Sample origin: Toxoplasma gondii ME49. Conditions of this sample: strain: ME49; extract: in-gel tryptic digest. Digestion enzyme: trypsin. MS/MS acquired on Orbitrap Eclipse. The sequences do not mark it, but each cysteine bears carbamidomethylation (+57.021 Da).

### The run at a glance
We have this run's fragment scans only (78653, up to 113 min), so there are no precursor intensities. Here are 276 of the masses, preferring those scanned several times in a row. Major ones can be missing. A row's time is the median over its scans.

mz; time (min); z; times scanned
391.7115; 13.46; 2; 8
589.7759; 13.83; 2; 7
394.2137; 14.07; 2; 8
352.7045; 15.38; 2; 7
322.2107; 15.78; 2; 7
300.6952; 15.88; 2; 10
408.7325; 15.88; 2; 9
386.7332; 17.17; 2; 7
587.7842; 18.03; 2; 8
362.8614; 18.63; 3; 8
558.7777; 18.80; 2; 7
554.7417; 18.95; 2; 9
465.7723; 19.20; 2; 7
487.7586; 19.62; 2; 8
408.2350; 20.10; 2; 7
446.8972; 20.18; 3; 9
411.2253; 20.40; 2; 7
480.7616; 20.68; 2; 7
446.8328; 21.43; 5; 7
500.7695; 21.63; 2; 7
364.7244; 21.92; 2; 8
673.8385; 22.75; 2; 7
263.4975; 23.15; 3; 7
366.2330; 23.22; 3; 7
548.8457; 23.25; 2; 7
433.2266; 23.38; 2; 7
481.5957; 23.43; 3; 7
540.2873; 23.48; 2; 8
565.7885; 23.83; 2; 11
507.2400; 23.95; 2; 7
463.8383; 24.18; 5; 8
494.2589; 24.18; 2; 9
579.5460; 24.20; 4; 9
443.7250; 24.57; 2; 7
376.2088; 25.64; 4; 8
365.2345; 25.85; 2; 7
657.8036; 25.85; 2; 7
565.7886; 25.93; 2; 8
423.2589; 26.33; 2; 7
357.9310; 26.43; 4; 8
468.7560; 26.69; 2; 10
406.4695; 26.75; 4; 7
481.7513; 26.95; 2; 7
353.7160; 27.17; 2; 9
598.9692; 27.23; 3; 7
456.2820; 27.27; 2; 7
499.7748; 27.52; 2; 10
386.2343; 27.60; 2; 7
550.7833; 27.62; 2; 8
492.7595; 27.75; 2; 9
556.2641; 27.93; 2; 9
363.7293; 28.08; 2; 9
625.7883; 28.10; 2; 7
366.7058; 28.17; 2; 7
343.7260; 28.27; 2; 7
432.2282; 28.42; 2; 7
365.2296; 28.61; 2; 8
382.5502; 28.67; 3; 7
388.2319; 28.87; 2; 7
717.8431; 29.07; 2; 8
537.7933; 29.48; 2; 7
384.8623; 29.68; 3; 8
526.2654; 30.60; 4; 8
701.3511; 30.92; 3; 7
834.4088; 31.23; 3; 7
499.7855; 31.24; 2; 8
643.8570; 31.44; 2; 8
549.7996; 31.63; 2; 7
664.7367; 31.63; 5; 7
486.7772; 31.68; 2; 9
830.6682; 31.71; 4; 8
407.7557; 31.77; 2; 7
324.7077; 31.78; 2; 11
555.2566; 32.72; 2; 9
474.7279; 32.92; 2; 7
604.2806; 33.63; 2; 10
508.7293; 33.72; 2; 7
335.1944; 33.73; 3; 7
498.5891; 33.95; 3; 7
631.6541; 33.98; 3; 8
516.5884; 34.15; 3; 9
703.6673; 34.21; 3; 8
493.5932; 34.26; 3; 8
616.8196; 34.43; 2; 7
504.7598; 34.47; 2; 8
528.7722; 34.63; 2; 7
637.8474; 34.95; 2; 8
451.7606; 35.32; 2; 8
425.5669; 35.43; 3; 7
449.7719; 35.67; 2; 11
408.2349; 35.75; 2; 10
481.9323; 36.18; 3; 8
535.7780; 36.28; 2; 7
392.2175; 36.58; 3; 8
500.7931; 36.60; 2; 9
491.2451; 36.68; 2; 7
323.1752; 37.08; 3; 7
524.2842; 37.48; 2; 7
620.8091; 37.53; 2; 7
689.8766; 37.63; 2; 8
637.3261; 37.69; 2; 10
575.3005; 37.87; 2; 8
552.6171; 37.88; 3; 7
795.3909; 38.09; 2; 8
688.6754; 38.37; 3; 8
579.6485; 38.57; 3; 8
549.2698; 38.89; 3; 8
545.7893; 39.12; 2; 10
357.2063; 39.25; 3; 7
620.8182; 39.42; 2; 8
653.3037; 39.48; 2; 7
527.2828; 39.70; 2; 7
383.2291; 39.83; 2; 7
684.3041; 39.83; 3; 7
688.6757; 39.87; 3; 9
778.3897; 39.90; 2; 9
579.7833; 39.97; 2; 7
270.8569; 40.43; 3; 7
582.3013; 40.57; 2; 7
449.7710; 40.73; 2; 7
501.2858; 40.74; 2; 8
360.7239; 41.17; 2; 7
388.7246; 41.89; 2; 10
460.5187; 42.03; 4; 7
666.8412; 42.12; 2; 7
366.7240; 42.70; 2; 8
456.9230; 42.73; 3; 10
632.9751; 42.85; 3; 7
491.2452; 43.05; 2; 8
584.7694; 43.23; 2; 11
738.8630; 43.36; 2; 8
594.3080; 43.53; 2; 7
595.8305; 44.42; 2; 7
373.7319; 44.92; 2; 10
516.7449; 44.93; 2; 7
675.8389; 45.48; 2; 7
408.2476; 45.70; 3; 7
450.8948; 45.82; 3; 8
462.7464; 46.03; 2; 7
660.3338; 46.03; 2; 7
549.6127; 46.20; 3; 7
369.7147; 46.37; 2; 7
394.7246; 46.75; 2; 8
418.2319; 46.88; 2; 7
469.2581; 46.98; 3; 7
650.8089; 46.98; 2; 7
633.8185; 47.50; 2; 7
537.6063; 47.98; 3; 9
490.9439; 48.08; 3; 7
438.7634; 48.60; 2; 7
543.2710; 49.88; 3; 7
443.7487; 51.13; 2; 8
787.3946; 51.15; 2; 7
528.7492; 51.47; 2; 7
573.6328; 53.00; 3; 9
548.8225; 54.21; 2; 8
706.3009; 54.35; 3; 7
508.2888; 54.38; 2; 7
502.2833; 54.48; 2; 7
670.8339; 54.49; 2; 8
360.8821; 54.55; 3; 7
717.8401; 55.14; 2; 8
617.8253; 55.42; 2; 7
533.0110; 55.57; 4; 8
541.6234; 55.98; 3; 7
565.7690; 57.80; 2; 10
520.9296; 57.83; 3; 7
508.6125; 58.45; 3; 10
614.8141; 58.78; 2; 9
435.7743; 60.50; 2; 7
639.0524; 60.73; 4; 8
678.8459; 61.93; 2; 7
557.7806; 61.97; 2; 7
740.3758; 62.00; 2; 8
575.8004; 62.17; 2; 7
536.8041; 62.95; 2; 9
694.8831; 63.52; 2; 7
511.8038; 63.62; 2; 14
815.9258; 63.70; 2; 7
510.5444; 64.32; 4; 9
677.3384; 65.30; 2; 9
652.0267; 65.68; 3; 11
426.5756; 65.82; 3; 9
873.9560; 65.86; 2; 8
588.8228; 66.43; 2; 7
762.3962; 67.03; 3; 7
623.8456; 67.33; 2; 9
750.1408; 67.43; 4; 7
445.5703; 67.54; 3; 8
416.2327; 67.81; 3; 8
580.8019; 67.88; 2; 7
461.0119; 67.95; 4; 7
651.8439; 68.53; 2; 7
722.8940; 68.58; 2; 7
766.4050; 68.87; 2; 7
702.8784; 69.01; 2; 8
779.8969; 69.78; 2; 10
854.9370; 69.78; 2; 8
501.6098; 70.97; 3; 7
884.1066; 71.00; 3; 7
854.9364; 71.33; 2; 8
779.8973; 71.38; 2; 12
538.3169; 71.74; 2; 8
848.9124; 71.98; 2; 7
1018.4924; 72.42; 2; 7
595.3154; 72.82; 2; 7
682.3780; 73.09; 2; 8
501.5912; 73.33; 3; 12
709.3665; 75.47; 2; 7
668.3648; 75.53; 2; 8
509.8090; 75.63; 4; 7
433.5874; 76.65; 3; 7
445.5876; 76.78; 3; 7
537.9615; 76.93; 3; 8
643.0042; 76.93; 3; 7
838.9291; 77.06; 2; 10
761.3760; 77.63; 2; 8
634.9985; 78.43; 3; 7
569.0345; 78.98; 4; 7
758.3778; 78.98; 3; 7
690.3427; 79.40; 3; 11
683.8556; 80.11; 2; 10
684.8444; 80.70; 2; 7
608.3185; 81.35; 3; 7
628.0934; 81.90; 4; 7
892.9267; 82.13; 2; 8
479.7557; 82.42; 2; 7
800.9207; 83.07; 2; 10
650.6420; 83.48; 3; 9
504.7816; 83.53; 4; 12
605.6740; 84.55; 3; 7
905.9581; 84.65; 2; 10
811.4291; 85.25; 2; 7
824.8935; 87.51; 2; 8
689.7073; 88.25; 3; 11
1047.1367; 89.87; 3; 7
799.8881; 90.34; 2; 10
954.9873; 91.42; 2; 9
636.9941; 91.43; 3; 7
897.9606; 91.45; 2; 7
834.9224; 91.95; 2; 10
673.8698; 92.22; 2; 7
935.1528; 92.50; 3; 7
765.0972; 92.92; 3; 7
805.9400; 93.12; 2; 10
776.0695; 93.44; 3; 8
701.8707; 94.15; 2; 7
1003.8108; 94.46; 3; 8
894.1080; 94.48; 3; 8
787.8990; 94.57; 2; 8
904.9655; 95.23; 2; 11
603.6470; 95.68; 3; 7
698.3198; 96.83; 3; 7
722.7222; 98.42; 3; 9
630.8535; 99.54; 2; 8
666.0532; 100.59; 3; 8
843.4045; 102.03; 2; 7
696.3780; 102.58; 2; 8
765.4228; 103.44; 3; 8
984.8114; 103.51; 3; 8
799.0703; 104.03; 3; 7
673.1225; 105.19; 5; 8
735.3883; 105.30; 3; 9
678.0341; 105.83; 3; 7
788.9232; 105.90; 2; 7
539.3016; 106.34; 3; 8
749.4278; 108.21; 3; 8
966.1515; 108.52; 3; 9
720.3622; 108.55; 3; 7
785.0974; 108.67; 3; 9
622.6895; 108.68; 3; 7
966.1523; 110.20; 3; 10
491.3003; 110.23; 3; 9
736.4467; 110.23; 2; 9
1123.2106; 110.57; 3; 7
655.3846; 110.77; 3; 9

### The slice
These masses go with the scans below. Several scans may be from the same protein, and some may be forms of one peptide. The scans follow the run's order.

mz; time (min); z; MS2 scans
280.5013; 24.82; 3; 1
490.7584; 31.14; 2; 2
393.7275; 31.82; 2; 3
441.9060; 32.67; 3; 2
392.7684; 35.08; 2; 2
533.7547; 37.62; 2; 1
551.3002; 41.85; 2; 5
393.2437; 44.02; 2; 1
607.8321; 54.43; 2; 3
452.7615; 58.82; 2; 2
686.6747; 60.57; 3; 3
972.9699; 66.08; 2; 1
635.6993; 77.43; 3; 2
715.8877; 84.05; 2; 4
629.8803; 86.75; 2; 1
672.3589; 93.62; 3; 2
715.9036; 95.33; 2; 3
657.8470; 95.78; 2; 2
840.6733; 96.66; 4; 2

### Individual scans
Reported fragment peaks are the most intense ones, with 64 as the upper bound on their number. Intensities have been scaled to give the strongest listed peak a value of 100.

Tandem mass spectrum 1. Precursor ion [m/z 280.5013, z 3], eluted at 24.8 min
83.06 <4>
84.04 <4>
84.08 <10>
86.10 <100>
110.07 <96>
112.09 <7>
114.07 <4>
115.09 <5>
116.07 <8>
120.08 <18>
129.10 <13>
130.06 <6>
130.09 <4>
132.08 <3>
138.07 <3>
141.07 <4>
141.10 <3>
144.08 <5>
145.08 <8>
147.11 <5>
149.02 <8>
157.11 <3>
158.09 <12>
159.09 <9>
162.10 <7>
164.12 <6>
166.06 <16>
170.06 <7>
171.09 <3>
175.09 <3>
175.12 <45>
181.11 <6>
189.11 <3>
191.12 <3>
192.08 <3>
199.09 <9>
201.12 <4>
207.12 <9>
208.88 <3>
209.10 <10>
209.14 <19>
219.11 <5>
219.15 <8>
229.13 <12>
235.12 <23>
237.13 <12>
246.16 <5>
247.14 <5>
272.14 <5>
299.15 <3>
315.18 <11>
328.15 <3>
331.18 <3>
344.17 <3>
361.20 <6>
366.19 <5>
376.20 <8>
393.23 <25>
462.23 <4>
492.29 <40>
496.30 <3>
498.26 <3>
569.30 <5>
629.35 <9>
Peak assignments: 175.12 = y(1)+, 246.16 = y(2)+, 393.23 = y(3)+, 492.29 = y(4)+, 629.35 = y(5)+, 315.18 = y(5)++, 157.11 = y(1)-H2O+, 158.09 = y(1)-NH3+, 229.13 = y(2)-NH3+, 376.20 = y(3)-NH3+, 191.12 = internal FA-CO, 207.12 = internal PH-CO, 209.14 = internal HV-CO, 219.11 = internal FA, 219.15 = internal VF-CO, 235.12 = internal PH, 237.13 = internal HV, 247.14 = internal VF, 86.10 = L/I immonium, 110.07 = H immonium, 112.09 = R-NH3 immonium, 120.08 = F immonium
Possible identities:
  IPHVFAR, 0.99

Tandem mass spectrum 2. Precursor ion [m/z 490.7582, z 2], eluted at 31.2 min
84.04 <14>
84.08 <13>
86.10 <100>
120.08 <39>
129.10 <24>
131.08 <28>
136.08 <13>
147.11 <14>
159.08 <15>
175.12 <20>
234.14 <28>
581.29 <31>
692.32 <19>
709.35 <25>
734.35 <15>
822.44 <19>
Peak assignments: 147.11 = y(1)+, 234.14 = y(2)+, 581.29 = y(5)+, 709.35 = y(6)+, 822.44 = y(7)+, 159.08 = b(2)+, 129.10 = y(1)-H2O+, 692.32 = y(6)-NH3+, 131.08 = a(2)+, 84.04 = E-H2O immonium, 84.08 = K-NH3 immonium, 86.10 = L/I immonium, 120.08 = F immonium
Possible identities:
  SAIQAFESK, 0.99

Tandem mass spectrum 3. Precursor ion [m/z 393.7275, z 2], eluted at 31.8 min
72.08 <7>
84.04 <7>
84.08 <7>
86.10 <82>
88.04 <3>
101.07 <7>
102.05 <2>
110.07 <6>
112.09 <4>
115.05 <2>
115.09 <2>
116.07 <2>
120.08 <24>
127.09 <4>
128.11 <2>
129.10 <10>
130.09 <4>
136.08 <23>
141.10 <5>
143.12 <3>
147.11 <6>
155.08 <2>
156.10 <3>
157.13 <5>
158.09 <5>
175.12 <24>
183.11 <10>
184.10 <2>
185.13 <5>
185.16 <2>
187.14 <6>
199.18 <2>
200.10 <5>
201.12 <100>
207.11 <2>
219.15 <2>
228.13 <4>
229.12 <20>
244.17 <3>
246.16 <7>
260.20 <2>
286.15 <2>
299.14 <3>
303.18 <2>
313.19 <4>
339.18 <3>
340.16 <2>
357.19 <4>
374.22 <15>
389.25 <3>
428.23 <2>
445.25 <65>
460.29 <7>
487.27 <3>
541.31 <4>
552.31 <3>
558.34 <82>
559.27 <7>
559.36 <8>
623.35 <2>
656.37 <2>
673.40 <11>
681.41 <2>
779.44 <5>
Peak assignments: 175.12 = y(1)+, 246.16 = y(2)+, 374.22 = y(3)+, 445.25 = y(4)+, 558.34 = y(5)+, 229.12 = b(2)+, 158.09 = y(1)-NH3+, 357.19 = y(3)-NH3+, 428.23 = y(4)-NH3+, 541.31 = y(5)-NH3+, 88.04 = a(1)+, 201.12 = a(2)+, 157.13 = internal LA-CO, 185.13 = internal LA, 200.10 = internal AQ, 313.19 = internal LAQ, 84.04 = Q-NH3 immonium, 86.10 = L/I immonium, 101.07 = Q immonium, 112.09 = R-NH3 immonium
Possible identities:
  DLLAQAR, 0.99

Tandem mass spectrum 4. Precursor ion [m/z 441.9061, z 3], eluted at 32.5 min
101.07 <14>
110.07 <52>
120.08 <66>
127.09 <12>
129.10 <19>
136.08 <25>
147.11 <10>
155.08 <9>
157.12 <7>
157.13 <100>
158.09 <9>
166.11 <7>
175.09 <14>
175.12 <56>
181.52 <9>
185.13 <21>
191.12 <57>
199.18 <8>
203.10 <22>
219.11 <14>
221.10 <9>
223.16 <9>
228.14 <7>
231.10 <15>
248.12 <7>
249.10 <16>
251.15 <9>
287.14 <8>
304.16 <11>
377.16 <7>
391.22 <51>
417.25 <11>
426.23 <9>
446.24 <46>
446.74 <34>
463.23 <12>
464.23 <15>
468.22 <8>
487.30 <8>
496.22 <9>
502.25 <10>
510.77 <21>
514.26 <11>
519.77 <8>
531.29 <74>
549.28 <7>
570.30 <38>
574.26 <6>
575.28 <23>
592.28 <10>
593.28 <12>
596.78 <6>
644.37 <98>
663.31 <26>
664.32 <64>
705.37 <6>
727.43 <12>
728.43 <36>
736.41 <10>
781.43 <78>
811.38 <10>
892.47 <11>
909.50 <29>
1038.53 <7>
Peak assignments: 175.12 = y(1)+, 304.16 = y(2)+, 417.25 = y(3)+, 531.29 = y(4)+, 644.37 = y(5)+, 781.43 = y(6)+, 391.22 = y(6)++, 909.50 = y(7)+, 1038.53 = y(8)+, 519.77 = y(8)++, 570.30 = y(9)++, 185.13 = b(2)+, 158.09 = y(1)-NH3+, 287.14 = y(2)-NH3+, 514.26 = y(4)-NH3+, 892.47 = y(7)-NH3+, 446.24 = y(7)-H2O++, 446.74 = y(7)-NH3++, 663.31 = b(6)-NH3+, 157.13 = a(2)+, 203.10 = internal TE-CO, 223.16 = internal HL-CO, 228.14 = internal LN, 231.10 = internal TE, 251.15 = internal HL, 496.22 = internal TEQH, 101.07 = Q immonium, 110.07 = H immonium
Possible identities:
  ALTEQHLNLER, 0.99

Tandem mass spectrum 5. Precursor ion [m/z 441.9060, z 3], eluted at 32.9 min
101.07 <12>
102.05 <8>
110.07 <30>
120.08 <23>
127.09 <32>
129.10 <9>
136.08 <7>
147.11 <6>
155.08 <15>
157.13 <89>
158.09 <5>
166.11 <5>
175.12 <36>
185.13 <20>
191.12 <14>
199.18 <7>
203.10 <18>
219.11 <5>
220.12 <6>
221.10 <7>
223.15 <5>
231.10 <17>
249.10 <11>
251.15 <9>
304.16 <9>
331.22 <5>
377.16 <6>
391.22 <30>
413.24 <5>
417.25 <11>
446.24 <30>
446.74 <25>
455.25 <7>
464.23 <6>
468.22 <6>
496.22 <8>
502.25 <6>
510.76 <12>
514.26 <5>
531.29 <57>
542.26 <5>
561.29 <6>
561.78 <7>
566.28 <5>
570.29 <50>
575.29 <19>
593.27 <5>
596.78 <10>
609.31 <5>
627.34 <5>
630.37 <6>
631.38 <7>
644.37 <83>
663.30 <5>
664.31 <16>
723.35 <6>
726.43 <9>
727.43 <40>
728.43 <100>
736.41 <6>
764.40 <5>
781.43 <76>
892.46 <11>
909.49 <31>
The same precursor as scan 4 and at about the same time. Shared peaks include that scan's y(2)+, y(3)+, y(4)+, y(5)+, y(6)+, y(6)++, y(7)+ and y(9)++.
Peak assignments: 175.12 = y(1)+, 304.16 = y(2)+, 417.25 = y(3)+, 531.29 = y(4)+, 644.37 = y(5)+, 781.43 = y(6)+, 391.22 = y(6)++, 909.49 = y(7)+, 455.25 = y(7)++, 570.29 = y(9)++, 185.13 = b(2)+, 158.09 = y(1)-NH3+, 514.26 = y(4)-NH3+, 627.34 = y(5)-NH3+, 764.40 = y(6)-NH3+, 892.46 = y(7)-NH3+, 446.24 = y(7)-H2O++, 446.74 = y(7)-NH3++, 510.76 = y(8)-H2O++, 561.78 = y(9)-NH3++, 663.30 = b(6)-NH3+, 157.13 = a(2)+, 203.10 = internal TE-CO, 223.15 = internal HL-CO, 231.10 = internal TE, 251.15 = internal HL, 496.22 = internal TEQH, 101.07 = Q immonium, 102.05 = E immonium, 110.07 = H immonium
Possible identities:
  ALTEQHLNLER, 0.99

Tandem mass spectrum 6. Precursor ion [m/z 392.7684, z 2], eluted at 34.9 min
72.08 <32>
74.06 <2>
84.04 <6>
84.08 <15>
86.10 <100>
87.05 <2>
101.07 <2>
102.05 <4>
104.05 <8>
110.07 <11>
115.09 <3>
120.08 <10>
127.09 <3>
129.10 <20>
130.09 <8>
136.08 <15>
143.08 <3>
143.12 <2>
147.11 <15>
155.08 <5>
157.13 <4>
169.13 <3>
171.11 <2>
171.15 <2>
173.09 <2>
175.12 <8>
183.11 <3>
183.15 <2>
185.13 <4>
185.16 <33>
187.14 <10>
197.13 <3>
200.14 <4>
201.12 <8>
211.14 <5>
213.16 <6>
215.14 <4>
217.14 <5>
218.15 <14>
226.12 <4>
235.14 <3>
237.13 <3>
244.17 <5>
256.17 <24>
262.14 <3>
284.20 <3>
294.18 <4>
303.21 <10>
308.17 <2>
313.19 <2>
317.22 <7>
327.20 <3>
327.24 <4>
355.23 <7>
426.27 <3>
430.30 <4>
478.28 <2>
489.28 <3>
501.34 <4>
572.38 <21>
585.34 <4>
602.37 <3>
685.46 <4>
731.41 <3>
Peak assignments: 147.11 = y(1)+, 218.15 = y(2)+, 317.22 = y(3)+, 430.30 = y(4)+, 501.34 = y(5)+, 572.38 = y(6)+, 685.46 = y(7)+, 213.16 = b(2)+, 284.20 = b(3)+, 355.23 = b(4)+, 129.10 = y(1)-H2O+, 130.09 = y(1)-NH3+, 200.14 = y(2)-H2O+, 201.12 = y(2)-NH3+, 185.16 = a(2)+, 327.24 = a(4)+, 115.09 = internal AA-CO, 143.08 = internal AA, 143.12 = internal VA-CO, 157.13 = internal IA-CO, 171.11 = internal VA, 185.13 = internal IA, 256.17 = internal IAA, 72.08 = V immonium, 84.08 = K-NH3 immonium, 86.10 = L/I immonium
Possible identities:
  VIAALVAK, 0.99

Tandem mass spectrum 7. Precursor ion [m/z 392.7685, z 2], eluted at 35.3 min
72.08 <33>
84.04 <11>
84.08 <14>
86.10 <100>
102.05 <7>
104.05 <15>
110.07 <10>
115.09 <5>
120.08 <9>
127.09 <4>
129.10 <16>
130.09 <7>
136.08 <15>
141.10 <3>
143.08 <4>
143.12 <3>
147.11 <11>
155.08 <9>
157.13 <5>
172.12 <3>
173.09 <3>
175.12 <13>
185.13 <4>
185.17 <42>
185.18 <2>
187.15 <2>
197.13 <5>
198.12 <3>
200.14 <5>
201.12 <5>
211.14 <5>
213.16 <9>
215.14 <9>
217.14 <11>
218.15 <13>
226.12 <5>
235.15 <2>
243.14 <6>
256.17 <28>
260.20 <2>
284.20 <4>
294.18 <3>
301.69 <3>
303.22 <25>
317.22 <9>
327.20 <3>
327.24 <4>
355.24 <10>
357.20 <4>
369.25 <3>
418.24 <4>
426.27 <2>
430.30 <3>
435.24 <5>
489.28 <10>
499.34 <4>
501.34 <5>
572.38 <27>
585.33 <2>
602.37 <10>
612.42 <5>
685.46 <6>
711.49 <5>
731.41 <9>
The same precursor as scan 6 and at about the same time. Shared peaks include that scan's b(4)+, y(1)+, y(2)+, y(3)+, y(4)+, y(5)+, y(6)+ and y(7)+.
Peak assignments: 147.11 = y(1)+, 218.15 = y(2)+, 317.22 = y(3)+, 430.30 = y(4)+, 501.34 = y(5)+, 572.38 = y(6)+, 685.46 = y(7)+, 213.16 = b(2)+, 284.20 = b(3)+, 355.24 = b(4)+, 129.10 = y(1)-H2O+, 130.09 = y(1)-NH3+, 200.14 = y(2)-H2O+, 201.12 = y(2)-NH3+, 185.17 = a(2)+, 327.24 = a(4)+, 115.09 = internal AA-CO, 143.08 = internal AA, 157.13 = internal IA-CO, 185.13 = internal IA, 256.17 = internal IAA, 369.25 = internal IAAL, 72.08 = V immonium, 84.08 = K-NH3 immonium, 86.10 = L/I immonium
Possible identities:
  VIAALVAK, 0.99

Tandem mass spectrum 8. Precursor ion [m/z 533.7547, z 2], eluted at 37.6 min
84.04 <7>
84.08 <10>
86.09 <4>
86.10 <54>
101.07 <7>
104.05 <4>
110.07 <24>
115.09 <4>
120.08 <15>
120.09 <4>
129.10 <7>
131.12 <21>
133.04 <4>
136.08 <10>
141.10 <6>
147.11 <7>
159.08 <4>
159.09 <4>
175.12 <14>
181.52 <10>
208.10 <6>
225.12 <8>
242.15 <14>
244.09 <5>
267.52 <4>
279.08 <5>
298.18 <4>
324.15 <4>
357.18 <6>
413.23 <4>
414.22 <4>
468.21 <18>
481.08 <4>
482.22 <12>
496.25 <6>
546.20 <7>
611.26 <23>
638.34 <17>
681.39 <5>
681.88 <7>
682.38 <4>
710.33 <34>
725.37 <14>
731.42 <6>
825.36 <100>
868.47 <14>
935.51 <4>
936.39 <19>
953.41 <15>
Peak assignments: 175.12 = y(1)+, 482.22 = y(3)+, 611.26 = y(4)+, 710.33 = y(5)+, 825.36 = y(6)+, 953.41 = y(7)+, 242.15 = b(2)+, 357.18 = b(3)+, 936.39 = y(7)-NH3+, 468.21 = y(7)-H2O++, 225.12 = b(2)-NH3+, 244.09 = internal QD, 84.04 = E-H2O immonium, 86.10 = L/I immonium, 101.07 = Q immonium, 120.08 = F immonium, 133.04 = C(cam) immonium
Possible identities:
  LQDVECFR, 0.99

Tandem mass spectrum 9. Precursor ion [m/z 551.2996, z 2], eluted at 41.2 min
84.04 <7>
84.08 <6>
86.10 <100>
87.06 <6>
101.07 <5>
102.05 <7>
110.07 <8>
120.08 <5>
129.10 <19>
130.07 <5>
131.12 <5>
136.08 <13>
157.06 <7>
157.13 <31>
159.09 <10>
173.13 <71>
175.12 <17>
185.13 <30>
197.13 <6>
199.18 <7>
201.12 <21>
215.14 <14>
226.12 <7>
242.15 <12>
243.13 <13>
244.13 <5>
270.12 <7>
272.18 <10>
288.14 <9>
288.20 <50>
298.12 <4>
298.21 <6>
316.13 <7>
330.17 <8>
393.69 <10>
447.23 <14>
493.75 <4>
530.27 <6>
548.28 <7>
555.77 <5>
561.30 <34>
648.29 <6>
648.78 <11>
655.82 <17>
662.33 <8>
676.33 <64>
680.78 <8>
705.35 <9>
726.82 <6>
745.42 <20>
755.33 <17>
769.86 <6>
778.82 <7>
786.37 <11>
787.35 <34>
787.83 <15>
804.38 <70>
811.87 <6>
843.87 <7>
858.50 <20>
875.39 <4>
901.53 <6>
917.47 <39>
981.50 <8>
Peak assignments: 175.12 = y(1)+, 288.20 = y(2)+, 561.30 = y(5)+, 676.33 = y(6)+, 804.38 = y(7)+, 917.47 = y(8)+, 185.13 = b(2)+, 298.21 = b(3)+, 786.37 = y(7)-H2O+, 393.69 = y(7)-H2O++, 157.13 = a(2)+, 242.15 = internal IQ, 330.17 = internal TDI, 84.04 = Q-NH3 immonium, 86.10 = L/I immonium, 101.07 = Q immonium
Possible identities:
  ALIQDGTDIR, 0.99

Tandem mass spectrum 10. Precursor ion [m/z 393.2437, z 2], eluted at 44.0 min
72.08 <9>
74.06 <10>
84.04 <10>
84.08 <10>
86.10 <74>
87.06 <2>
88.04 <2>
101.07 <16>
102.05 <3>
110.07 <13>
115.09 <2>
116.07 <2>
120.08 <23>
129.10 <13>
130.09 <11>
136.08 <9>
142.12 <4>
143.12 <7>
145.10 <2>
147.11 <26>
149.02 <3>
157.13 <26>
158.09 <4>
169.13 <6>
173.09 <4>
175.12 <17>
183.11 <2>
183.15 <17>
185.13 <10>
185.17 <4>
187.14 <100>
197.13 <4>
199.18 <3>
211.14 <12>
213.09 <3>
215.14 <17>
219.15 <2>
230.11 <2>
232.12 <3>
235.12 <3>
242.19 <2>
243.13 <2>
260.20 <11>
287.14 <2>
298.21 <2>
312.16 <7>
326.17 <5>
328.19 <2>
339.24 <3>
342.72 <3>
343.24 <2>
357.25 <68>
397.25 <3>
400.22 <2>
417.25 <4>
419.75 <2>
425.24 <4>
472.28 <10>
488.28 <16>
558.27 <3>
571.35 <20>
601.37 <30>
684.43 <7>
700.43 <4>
Peak assignments: 147.11 = y(1)+, 260.20 = y(2)+, 357.25 = y(3)+, 472.28 = y(4)+, 571.35 = y(5)+, 684.43 = y(6)+, 342.72 = y(6)++, 215.14 = b(2)+, 129.10 = y(1)-H2O+, 130.09 = y(1)-NH3+, 242.19 = y(2)-H2O+, 339.24 = y(3)-H2O+, 197.13 = b(2)-H2O+, 74.06 = a(1)+, 187.14 = a(2)+, 183.15 = internal PL-CO, 211.14 = internal PL, 213.09 = internal DP, 312.16 = internal VDP, 326.17 = internal DPL, 328.19 = internal LVD, 425.24 = internal LVDP, 72.08 = V immonium, 84.08 = K-NH3 immonium, 86.10 = L/I immonium, 88.04 = D immonium
Possible identities:
  TLVDPLK, 0.99
Probably mixed in: AILALER, charge 2, m/z 393.25; its peaks: 175.12 = y(1)+, 185.13 = b(2)+, 298.21 = b(3)+, 417.25 = y(3)+, 488.28 = y(4)+, 601.37 = y(5)+

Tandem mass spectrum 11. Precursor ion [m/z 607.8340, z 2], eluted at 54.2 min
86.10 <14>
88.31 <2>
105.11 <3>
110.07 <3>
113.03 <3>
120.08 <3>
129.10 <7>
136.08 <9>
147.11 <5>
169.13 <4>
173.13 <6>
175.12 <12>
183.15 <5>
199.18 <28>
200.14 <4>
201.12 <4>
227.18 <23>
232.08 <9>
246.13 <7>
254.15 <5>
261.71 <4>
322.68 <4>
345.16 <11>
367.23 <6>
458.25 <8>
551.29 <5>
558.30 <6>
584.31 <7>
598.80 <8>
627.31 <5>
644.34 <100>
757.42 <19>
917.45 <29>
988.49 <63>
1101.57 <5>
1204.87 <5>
Peak assignments: 175.12 = y(1)+, 644.34 = y(6)+, 322.68 = y(6)++, 757.42 = y(7)+, 917.45 = y(8)+, 988.49 = y(9)+, 1101.57 = y(10)+, 551.29 = y(10)++, 227.18 = b(2)+, 458.25 = b(4)+, 627.31 = y(6)-NH3+, 199.18 = a(2)+, 232.08 = internal AC, 345.16 = internal LAC, 86.10 = L/I immonium
Possible identities:
  LLACLPATAER, 0.99

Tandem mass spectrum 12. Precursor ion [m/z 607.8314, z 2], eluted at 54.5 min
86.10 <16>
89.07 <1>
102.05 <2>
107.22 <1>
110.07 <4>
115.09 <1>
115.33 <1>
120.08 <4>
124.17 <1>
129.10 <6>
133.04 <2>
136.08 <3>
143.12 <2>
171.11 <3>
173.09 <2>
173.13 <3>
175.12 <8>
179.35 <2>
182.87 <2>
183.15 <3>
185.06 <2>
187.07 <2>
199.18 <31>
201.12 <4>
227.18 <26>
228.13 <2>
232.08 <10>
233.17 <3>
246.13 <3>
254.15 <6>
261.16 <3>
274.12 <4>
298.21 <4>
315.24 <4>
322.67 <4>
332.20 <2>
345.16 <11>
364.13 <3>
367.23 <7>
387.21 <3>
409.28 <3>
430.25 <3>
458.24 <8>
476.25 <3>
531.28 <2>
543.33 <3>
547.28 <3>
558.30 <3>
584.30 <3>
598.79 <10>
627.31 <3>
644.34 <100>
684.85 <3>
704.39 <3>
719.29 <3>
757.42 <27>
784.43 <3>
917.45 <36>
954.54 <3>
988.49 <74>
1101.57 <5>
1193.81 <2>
Same precursor as scan 11 and at about the same time. Shared peaks include that scan's b(4)+, y(1)+, y(6)+, y(6)++, y(7)+, y(8)+, y(9)+ and y(10)+.
Peak assignments: 175.12 = y(1)+, 476.25 = y(4)+, 547.28 = y(5)+, 644.34 = y(6)+, 322.67 = y(6)++, 757.42 = y(7)+, 917.45 = y(8)+, 988.49 = y(9)+, 1101.57 = y(10)+, 227.18 = b(2)+, 298.21 = b(3)+, 458.24 = b(4)+, 627.31 = y(6)-NH3+, 199.18 = a(2)+, 430.25 = a(4)+, 173.09 = internal AT, 232.08 = internal AC, 246.13 = internal CL-CO, 274.12 = internal CL, 345.16 = internal LAC, 86.10 = L/I immonium, 102.05 = E immonium, 133.04 = C(cam) immonium
Possible identities:
  LLACLPATAER, 0.99

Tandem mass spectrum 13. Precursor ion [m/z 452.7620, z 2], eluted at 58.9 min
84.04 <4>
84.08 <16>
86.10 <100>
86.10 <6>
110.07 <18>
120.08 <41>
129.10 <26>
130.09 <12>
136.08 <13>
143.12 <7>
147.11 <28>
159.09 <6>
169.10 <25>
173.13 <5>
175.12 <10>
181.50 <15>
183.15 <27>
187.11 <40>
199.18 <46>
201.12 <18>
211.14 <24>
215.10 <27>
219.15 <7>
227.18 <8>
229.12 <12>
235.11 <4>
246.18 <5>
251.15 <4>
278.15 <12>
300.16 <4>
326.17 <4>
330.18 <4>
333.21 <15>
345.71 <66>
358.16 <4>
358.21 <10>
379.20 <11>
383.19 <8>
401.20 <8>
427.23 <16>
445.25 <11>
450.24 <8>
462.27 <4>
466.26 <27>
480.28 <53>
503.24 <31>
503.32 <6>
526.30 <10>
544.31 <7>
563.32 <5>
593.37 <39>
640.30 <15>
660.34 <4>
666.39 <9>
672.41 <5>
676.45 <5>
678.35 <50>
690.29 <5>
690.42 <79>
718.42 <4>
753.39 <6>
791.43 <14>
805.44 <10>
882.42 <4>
Peak assignments: 147.11 = y(1)+, 246.18 = y(2)+, 333.21 = y(3)+, 480.28 = y(4)+, 593.37 = y(5)+, 690.42 = y(6)+, 345.71 = y(6)++, 805.44 = y(7)+, 215.10 = b(2)+, 129.10 = y(1)-H2O+, 130.09 = y(1)-NH3+, 462.27 = y(4)-H2O+, 672.41 = y(6)-H2O+, 187.11 = a(2)+, 183.15 = internal PL-CO, 211.14 = internal PL, 235.11 = internal FS, 326.17 = internal DPL, 358.21 = internal PLF, 445.25 = internal PLFS, 544.31 = internal PLFSV, 84.08 = K-NH3 immonium, 86.10 = L/I immonium, 120.08 = F immonium
Possible identities:
  VDPLFSVK, 0.99
Probably mixed in: LIDLATMK, charge 2, m/z 452.76; its peaks: 227.18 = b(2)+, 278.15 = y(2)+, 379.20 = y(3)+, 450.24 = y(4)+, 563.32 = y(5)+, 678.35 = y(6)+, 791.43 = y(7)+

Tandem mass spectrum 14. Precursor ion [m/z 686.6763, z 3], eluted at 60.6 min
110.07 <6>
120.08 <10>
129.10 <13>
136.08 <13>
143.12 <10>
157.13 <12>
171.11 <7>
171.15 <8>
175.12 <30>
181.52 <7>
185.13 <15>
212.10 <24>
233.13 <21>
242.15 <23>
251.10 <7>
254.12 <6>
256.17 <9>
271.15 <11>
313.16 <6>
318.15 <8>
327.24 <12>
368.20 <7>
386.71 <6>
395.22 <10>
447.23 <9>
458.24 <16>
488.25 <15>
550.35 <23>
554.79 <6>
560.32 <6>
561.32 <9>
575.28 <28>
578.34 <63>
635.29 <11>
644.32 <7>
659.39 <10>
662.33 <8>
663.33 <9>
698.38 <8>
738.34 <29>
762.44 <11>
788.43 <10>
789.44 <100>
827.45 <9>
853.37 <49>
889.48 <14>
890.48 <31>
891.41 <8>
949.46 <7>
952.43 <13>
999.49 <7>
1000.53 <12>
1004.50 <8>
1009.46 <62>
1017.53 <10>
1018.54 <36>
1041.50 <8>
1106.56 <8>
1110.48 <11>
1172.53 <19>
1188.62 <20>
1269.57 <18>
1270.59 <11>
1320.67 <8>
Peak assignments: 175.12 = y(1)+, 488.25 = y(4)+, 575.28 = y(5)+, 738.34 = y(6)+, 853.37 = y(7)+, 952.43 = y(8)+, 1009.46 = y(9)+, 1172.53 = y(10)+, 1269.57 = y(11)+, 635.29 = y(11)++, 271.15 = b(2)+, 368.20 = b(3)+, 233.13 = b(4)++, 578.34 = b(5)+, 789.44 = b(7)+, 395.22 = b(7)++, 1106.56 = b(10)+, 1320.67 = b(12)+, 254.12 = b(2)-NH3+, 561.32 = b(5)-NH3+, 386.71 = b(7)-NH3++, 1188.62 = b(11)-NH3+, 550.35 = a(5)+, 212.10 = internal PN, 251.10 = internal YS, 318.15 = internal PYG, 136.08 = Y immonium
Possible identities:
  NRPPIPNPYGVDYSPTDR, 0.99
Probably mixed in: LAGIQTEVLTGNR, charge 2, m/z 686.38; its peaks: 185.13 = b(2)+, 242.15 = b(3)+, 447.23 = y(4)+, 560.32 = y(5)+, 788.43 = y(7)+, 889.48 = y(8)+, 1017.53 = y(9)+

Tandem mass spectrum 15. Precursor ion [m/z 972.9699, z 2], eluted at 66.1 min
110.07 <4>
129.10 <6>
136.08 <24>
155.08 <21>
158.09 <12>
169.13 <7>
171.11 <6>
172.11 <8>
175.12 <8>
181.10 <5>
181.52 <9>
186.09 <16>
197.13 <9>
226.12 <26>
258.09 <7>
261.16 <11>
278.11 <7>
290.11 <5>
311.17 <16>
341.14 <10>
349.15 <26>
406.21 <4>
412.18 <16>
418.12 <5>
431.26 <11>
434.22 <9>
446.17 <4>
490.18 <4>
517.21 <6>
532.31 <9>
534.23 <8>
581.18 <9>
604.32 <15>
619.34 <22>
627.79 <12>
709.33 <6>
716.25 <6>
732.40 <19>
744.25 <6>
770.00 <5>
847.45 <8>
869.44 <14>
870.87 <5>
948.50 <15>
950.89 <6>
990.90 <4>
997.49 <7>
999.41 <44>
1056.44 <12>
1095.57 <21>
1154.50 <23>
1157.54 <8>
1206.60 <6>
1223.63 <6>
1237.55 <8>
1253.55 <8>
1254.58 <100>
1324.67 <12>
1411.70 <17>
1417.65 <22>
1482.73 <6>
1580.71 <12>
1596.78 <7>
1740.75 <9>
Peak assignments: 261.16 = y(2)+, 431.26 = y(4)+, 532.31 = y(5)+, 619.34 = y(6)+, 847.45 = y(8)+, 948.50 = y(9)+, 1095.57 = y(10)+, 1223.63 = y(11)+, 1324.67 = y(12)+, 1411.70 = y(13)+, 1482.73 = y(14)+, 1596.78 = y(15)+, 186.09 = b(2)+, 349.15 = b(3)+, 534.23 = b(5)+, 129.10 = y(1)-H2O+, 1206.60 = y(11)-NH3+, 446.17 = b(4)-NH3+, 517.21 = b(5)-NH3+, 158.09 = a(2)+, 136.08 = Y immonium
Possible identities:
  NAYNASTQFTDISTGINK, 0.99

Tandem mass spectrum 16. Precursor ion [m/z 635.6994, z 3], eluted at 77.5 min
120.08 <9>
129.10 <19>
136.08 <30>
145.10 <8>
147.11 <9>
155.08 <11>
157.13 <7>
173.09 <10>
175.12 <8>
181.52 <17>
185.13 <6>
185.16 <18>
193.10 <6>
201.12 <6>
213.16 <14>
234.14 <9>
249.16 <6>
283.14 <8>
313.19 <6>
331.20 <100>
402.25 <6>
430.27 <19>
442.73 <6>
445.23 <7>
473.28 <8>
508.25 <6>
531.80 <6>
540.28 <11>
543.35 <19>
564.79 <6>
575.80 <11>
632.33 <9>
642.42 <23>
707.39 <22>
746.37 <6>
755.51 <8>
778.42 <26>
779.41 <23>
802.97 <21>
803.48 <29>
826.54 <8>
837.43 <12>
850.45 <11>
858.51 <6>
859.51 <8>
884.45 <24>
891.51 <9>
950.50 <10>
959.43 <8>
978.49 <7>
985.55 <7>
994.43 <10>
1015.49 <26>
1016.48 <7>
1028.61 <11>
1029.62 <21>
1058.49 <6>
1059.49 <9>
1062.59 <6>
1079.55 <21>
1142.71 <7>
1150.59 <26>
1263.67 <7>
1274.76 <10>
Peak assignments: 147.11 = y(1)+, 234.14 = y(2)+, 331.20 = y(3)+, 430.27 = y(4)+, 543.35 = y(5)+, 642.42 = y(6)+, 755.51 = y(7)+, 826.54 = y(8)+, 802.97 = y(15)++, 173.09 = b(2)+, 837.43 = b(8)+, 950.50 = b(9)+, 1079.55 = b(10)+, 540.28 = b(10)++, 1150.59 = b(11)+, 575.80 = b(11)++, 1263.67 = b(12)+, 632.33 = b(12)++, 129.10 = y(1)-H2O+, 313.19 = y(3)-H2O+, 155.08 = b(2)-H2O+, 283.14 = b(3)-H2O+, 145.10 = a(2)+, 157.13 = internal AL-CO, 185.13 = internal AL, 185.16 = internal LV-CO, 213.16 = internal LV, 803.48 = y(15)++ iso1
Possible identities:
  ATQPRPEGLEALVLVPSK, 0.99

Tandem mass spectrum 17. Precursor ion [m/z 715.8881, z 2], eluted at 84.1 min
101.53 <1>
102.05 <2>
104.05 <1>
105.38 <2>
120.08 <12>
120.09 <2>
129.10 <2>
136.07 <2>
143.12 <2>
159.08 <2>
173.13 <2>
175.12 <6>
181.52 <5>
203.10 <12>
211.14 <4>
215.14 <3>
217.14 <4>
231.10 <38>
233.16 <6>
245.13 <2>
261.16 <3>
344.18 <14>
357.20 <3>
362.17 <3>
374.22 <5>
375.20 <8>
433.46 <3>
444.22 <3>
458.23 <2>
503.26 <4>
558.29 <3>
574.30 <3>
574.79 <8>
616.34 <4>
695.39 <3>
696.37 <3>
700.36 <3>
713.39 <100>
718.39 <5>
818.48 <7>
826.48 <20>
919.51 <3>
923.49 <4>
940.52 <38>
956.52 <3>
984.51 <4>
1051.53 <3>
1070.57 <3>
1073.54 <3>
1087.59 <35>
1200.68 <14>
Peak assignments: 175.12 = y(1)+, 374.22 = y(3)+, 503.26 = y(4)+, 616.34 = y(5)+, 713.39 = y(6)+, 357.20 = y(6)++, 826.48 = y(7)+, 940.52 = y(8)+, 1087.59 = y(9)+, 1200.68 = y(10)+, 231.10 = b(2)+, 344.18 = b(3)+, 695.39 = y(6)-H2O+, 696.37 = y(6)-NH3+, 923.49 = y(8)-NH3+, 1070.57 = y(9)-NH3+, 700.36 = b(6)-H2O+, 203.10 = a(2)+, 211.14 = internal LP, 233.16 = internal LF-CO, 261.16 = internal LF, 375.20 = internal LFN, 102.05 = E immonium, 120.08 = F immonium
Possible identities:
  TELFNLPIEAQR, 0.99

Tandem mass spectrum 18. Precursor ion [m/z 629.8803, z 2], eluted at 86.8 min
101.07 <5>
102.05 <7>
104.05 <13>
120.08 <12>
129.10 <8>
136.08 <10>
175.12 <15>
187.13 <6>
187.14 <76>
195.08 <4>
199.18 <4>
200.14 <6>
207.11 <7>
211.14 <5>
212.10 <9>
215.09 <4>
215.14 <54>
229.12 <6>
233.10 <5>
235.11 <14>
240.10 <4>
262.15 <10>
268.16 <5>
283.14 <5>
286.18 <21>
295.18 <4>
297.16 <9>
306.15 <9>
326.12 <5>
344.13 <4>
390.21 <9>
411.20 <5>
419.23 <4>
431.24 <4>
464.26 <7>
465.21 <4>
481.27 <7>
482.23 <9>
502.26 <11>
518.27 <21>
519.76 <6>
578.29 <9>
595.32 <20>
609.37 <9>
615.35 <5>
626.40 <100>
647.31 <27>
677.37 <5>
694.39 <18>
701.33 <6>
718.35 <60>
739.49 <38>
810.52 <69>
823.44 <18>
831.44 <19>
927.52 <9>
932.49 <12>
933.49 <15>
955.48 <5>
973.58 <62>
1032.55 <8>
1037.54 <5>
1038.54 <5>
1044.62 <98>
Peak assignments: 175.12 = y(1)+, 626.40 = y(5)+, 739.49 = y(6)+, 810.52 = y(7)+, 973.58 = y(8)+, 1044.62 = y(9)+, 215.14 = b(2)+, 286.18 = b(3)+, 609.37 = y(5)-NH3+, 268.16 = b(3)-H2O+, 502.26 = b(5)-H2O+, 615.35 = b(6)-H2O+, 187.14 = a(2)+, 207.11 = internal AY-CO, 211.14 = internal LP, 235.11 = internal AY, 306.15 = internal AYA, 419.23 = internal LAYA, 101.07 = Q immonium, 136.08 = Y immonium
Possible identities:
  TLAYALPLLQR, 0.99
Probably mixed in: NPAQALVEMTLAEQQSR, charge 3, m/z 629.32; its peaks: 212.10 = b(2)+, 262.15 = y(2)+, 283.14 = b(3)+, 390.21 = y(3)+, 411.20 = b(4)+, 518.27 = y(4)+, 595.32 = b(6)+, 647.31 = y(5)+, 694.39 = b(7)+, 718.35 = y(6)+, 823.44 = b(8)+, 831.44 = y(7)+, 932.49 = y(8)+

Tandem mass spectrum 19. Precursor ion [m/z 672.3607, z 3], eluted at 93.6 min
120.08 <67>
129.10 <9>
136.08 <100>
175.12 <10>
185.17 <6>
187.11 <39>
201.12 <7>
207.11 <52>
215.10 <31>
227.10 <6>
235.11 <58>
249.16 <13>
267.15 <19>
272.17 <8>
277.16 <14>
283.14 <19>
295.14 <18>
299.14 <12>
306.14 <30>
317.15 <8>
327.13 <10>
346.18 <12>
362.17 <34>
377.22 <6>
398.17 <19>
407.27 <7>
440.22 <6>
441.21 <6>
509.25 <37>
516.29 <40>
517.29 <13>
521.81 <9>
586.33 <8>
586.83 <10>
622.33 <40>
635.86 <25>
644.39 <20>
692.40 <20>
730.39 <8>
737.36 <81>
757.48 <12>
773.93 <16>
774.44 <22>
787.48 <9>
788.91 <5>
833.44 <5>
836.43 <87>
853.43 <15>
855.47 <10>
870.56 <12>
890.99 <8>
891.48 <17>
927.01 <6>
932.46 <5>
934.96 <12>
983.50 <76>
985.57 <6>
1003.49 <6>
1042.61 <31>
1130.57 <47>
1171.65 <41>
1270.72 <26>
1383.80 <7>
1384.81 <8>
Peak assignments: 175.12 = y(1)+, 272.17 = y(2)+, 516.29 = y(4)+, 644.39 = y(5)+, 757.48 = y(6)+, 870.56 = y(7)+, 1042.61 = y(9)+, 521.81 = y(9)++, 1171.65 = y(10)+, 586.33 = y(10)++, 1270.72 = y(11)+, 635.86 = y(11)++, 1383.80 = y(12)+, 692.40 = y(12)++, 773.93 = y(13)++, 855.47 = y(14)++, 890.99 = y(15)++, 235.11 = b(2)+, 306.14 = b(3)+, 207.11 = a(2)+, 249.16 = internal YL-CO, 277.16 = internal YL, 299.14 = internal YY-CO, 327.13 = internal YY, 398.17 = internal AYY, 440.22 = internal YYL, 120.08 = F immonium, 136.08 = Y immonium, 586.83 = y(10)++ iso1, 774.44 = y(13)++ iso1, 1384.81 = y(12)+ iso1
Possible identities:
  YAAYYLVEGDLLKPFPR, 0.99

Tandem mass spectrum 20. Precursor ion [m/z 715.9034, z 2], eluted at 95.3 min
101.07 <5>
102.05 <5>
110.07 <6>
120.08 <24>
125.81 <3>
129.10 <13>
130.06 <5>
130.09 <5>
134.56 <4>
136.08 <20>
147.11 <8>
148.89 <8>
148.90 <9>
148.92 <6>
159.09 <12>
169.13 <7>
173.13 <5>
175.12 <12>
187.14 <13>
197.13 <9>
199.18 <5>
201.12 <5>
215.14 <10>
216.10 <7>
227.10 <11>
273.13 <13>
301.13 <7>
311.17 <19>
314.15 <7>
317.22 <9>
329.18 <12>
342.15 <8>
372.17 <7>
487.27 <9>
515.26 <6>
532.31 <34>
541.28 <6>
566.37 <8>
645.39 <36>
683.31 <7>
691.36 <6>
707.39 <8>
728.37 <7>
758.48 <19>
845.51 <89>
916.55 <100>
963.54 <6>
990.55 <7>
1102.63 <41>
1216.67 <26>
Peak assignments: 147.11 = y(1)+, 317.22 = y(3)+, 532.31 = y(5)+, 645.39 = y(6)+, 758.48 = y(7)+, 845.51 = y(8)+, 916.55 = y(9)+, 1102.63 = y(10)+, 1216.67 = y(11)+, 215.14 = b(2)+, 329.18 = b(3)+, 515.26 = b(4)+, 129.10 = y(1)-H2O+, 130.09 = y(1)-NH3+, 197.13 = b(2)-H2O+, 311.17 = b(3)-H2O+, 187.14 = a(2)+, 487.27 = a(4)+, 707.39 = precursor-NH3++, 173.13 = internal SI-CO, 201.12 = internal SI, 216.10 = internal TN, 273.13 = internal NW-CO, 301.13 = internal NW, 372.17 = internal NWA, 101.07 = Q immonium, 159.09 = W immonium
Possible identities:
  LTNWASILSQGLK, 0.99

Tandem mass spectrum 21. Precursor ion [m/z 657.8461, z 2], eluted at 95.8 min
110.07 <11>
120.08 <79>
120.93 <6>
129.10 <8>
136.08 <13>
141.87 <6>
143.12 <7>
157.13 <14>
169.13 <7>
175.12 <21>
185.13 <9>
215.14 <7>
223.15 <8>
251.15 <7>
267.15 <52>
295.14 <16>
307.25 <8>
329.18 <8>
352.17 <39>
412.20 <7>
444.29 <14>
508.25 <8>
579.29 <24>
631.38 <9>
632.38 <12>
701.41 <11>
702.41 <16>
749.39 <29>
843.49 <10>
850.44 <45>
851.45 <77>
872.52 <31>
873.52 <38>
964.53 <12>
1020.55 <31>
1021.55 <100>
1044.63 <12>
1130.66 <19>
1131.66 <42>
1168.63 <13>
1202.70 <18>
Peak assignments: 175.12 = y(1)+, 508.25 = y(4)+, 579.29 = y(5)+, 749.39 = y(7)+, 850.44 = y(8)+, 1020.55 = y(10)+, 295.14 = b(2)+, 352.17 = b(3)+, 267.15 = a(2)+, 329.18 = internal GLTG, 120.08 = F immonium
Possible identities:
  FFGLTGIAFADR, 0.99

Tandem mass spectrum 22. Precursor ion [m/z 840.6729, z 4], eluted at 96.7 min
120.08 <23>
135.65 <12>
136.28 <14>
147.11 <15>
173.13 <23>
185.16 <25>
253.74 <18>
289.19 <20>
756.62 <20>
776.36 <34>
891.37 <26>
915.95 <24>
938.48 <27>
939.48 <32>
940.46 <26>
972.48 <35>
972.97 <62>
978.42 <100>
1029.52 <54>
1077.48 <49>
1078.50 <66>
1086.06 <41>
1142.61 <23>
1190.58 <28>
Peak assignments: 147.11 = y(1)+, 289.19 = y(3)+, 776.36 = y(7)+, 891.37 = y(8)+, 978.42 = y(9)+, 1077.48 = y(10)+, 1190.58 = y(11)+, 938.48 = y(17)++, 972.48 = b(18)++, 185.16 = a(2)+, 120.08 = F immonium, 972.97 = b(18)++ iso1
Possible identities:
  LVTSHGGIFQESLDKDTDLLLVSDDDWAAAK, 0.90

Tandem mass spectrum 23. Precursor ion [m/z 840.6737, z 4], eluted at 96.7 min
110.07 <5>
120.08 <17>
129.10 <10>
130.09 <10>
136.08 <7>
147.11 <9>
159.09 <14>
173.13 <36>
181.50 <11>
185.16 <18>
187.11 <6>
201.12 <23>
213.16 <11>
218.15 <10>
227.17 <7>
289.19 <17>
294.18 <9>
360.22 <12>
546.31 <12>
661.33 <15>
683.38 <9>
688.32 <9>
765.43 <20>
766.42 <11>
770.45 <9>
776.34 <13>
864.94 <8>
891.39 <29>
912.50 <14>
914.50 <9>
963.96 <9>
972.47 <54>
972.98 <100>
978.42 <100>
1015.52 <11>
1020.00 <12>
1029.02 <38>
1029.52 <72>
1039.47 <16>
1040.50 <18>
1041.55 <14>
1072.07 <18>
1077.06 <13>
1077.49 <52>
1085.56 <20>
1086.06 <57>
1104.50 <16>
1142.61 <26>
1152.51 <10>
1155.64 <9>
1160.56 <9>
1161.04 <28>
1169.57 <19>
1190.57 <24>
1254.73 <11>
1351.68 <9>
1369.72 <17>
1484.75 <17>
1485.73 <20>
Same precursor as scan 22 and at about the same time. Shared peaks include scan 22's b(18)++, y(1)+, y(3)+, y(8)+, y(9)+, y(10)+ and y(11)+.
Peak assignments: 147.11 = y(1)+, 218.15 = y(2)+, 289.19 = y(3)+, 360.22 = y(4)+, 546.31 = y(5)+, 661.33 = y(6)+, 891.39 = y(8)+, 978.42 = y(9)+, 1077.49 = y(10)+, 1190.57 = y(11)+, 1160.56 = y(21)++, 213.16 = b(2)+, 765.43 = b(8)+, 912.50 = b(9)+, 1369.72 = b(13)+, 1484.75 = b(14)+, 972.47 = b(18)++, 1029.02 = b(19)++, 1085.56 = b(20)++, 129.10 = y(1)-H2O+, 130.09 = y(1)-NH3+, 201.12 = y(2)-NH3+, 963.96 = b(18)-NH3++, 1020.00 = b(19)-H2O++, 185.16 = a(2)+, 187.11 = internal VS, 227.17 = internal LL, 110.07 = H immonium, 120.08 = F immonium, 159.09 = W immonium, 972.98 = b(18)++ iso1, 1029.52 = b(19)++ iso1
Possible identities:
  LVTSHGGIFQESLDKDTDLLLVSDDDWAAAK, 0.99

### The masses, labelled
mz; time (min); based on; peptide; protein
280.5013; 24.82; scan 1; IPHVFAR; Poly [ADP-ribose] polymerase (S8GIX6)
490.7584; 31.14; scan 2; SAIQAFESK; Poly [ADP-ribose] polymerase (S8GIX6)
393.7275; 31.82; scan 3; DLLAQAR; RNA helicase (S8GLJ5)
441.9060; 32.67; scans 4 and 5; ALTEQHLNLER; Poly [ADP-ribose] polymerase (S8GIX6)
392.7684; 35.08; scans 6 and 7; VIAALVAK; RNA helicase (S8GLJ5)
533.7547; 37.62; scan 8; LQDVECFR; RNA helicase (S8GLJ5)
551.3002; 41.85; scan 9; ALIQDGTDIR; Poly [ADP-ribose] polymerase (S8GIX6)
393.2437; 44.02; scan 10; TLVDPLK; RNA helicase (S8GLJ5)
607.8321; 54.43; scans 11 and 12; LLACLPATAER; RNA helicase (S8GLJ5)
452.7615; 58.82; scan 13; VDPLFSVK; Poly [ADP-ribose] polymerase (S8GIX6)
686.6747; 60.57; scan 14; NRPPIPNPYGVDYSPTDR; Poly [ADP-ribose] polymerase (S8GIX6)
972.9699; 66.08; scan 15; NAYNASTQFTDISTGINK; Poly [ADP-ribose] polymerase (S8GIX6)
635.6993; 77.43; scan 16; ATQPRPEGLEALVLVPSK; RNA helicase (S8GLJ5)
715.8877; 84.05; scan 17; TELFNLPIEAQR; Poly [ADP-ribose] polymerase (S8GIX6)
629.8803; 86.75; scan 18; TLAYALPLLQR; RNA helicase (S8GLJ5)
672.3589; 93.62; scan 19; YAAYYLVEGDLLKPFPR; Poly [ADP-ribose] polymerase (S8GIX6)
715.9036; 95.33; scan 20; LTNWASILSQGLK; Poly [ADP-ribose] polymerase (S8GIX6)
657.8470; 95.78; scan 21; FFGLTGIAFADR; Poly [ADP-ribose] polymerase (S8GIX6)
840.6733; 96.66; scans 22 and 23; LVTSHGGIFQESLDKDTDLLLVSDDDWAAAK; Poly [ADP-ribose] polymerase (S8GIX6)

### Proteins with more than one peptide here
- Scans 1, 2, 4, 5, 9, 13, 14, 15, 17, 19, 20, 21, 22 and 23: 12 peptides of Poly [ADP-ribose] polymerase (TGME49_270840, S8GIX6). These scans cover residues 8-25, 172-181, 224-235, 304-334, 401-417, 452-459, 470-487, 530-550, 651-661, 713-719 and 839-851 of its 1012 residues.
- Scans 3, 6, 7, 8, 10, 11, 12, 16 and 18: 7 peptides of RNA helicase (TGME49_259220, S8GLJ5). These scans cover residues 291-297, 303-313, 323-340, 434-444, 745-752, 766-773 and 861-867 of its 950 residues.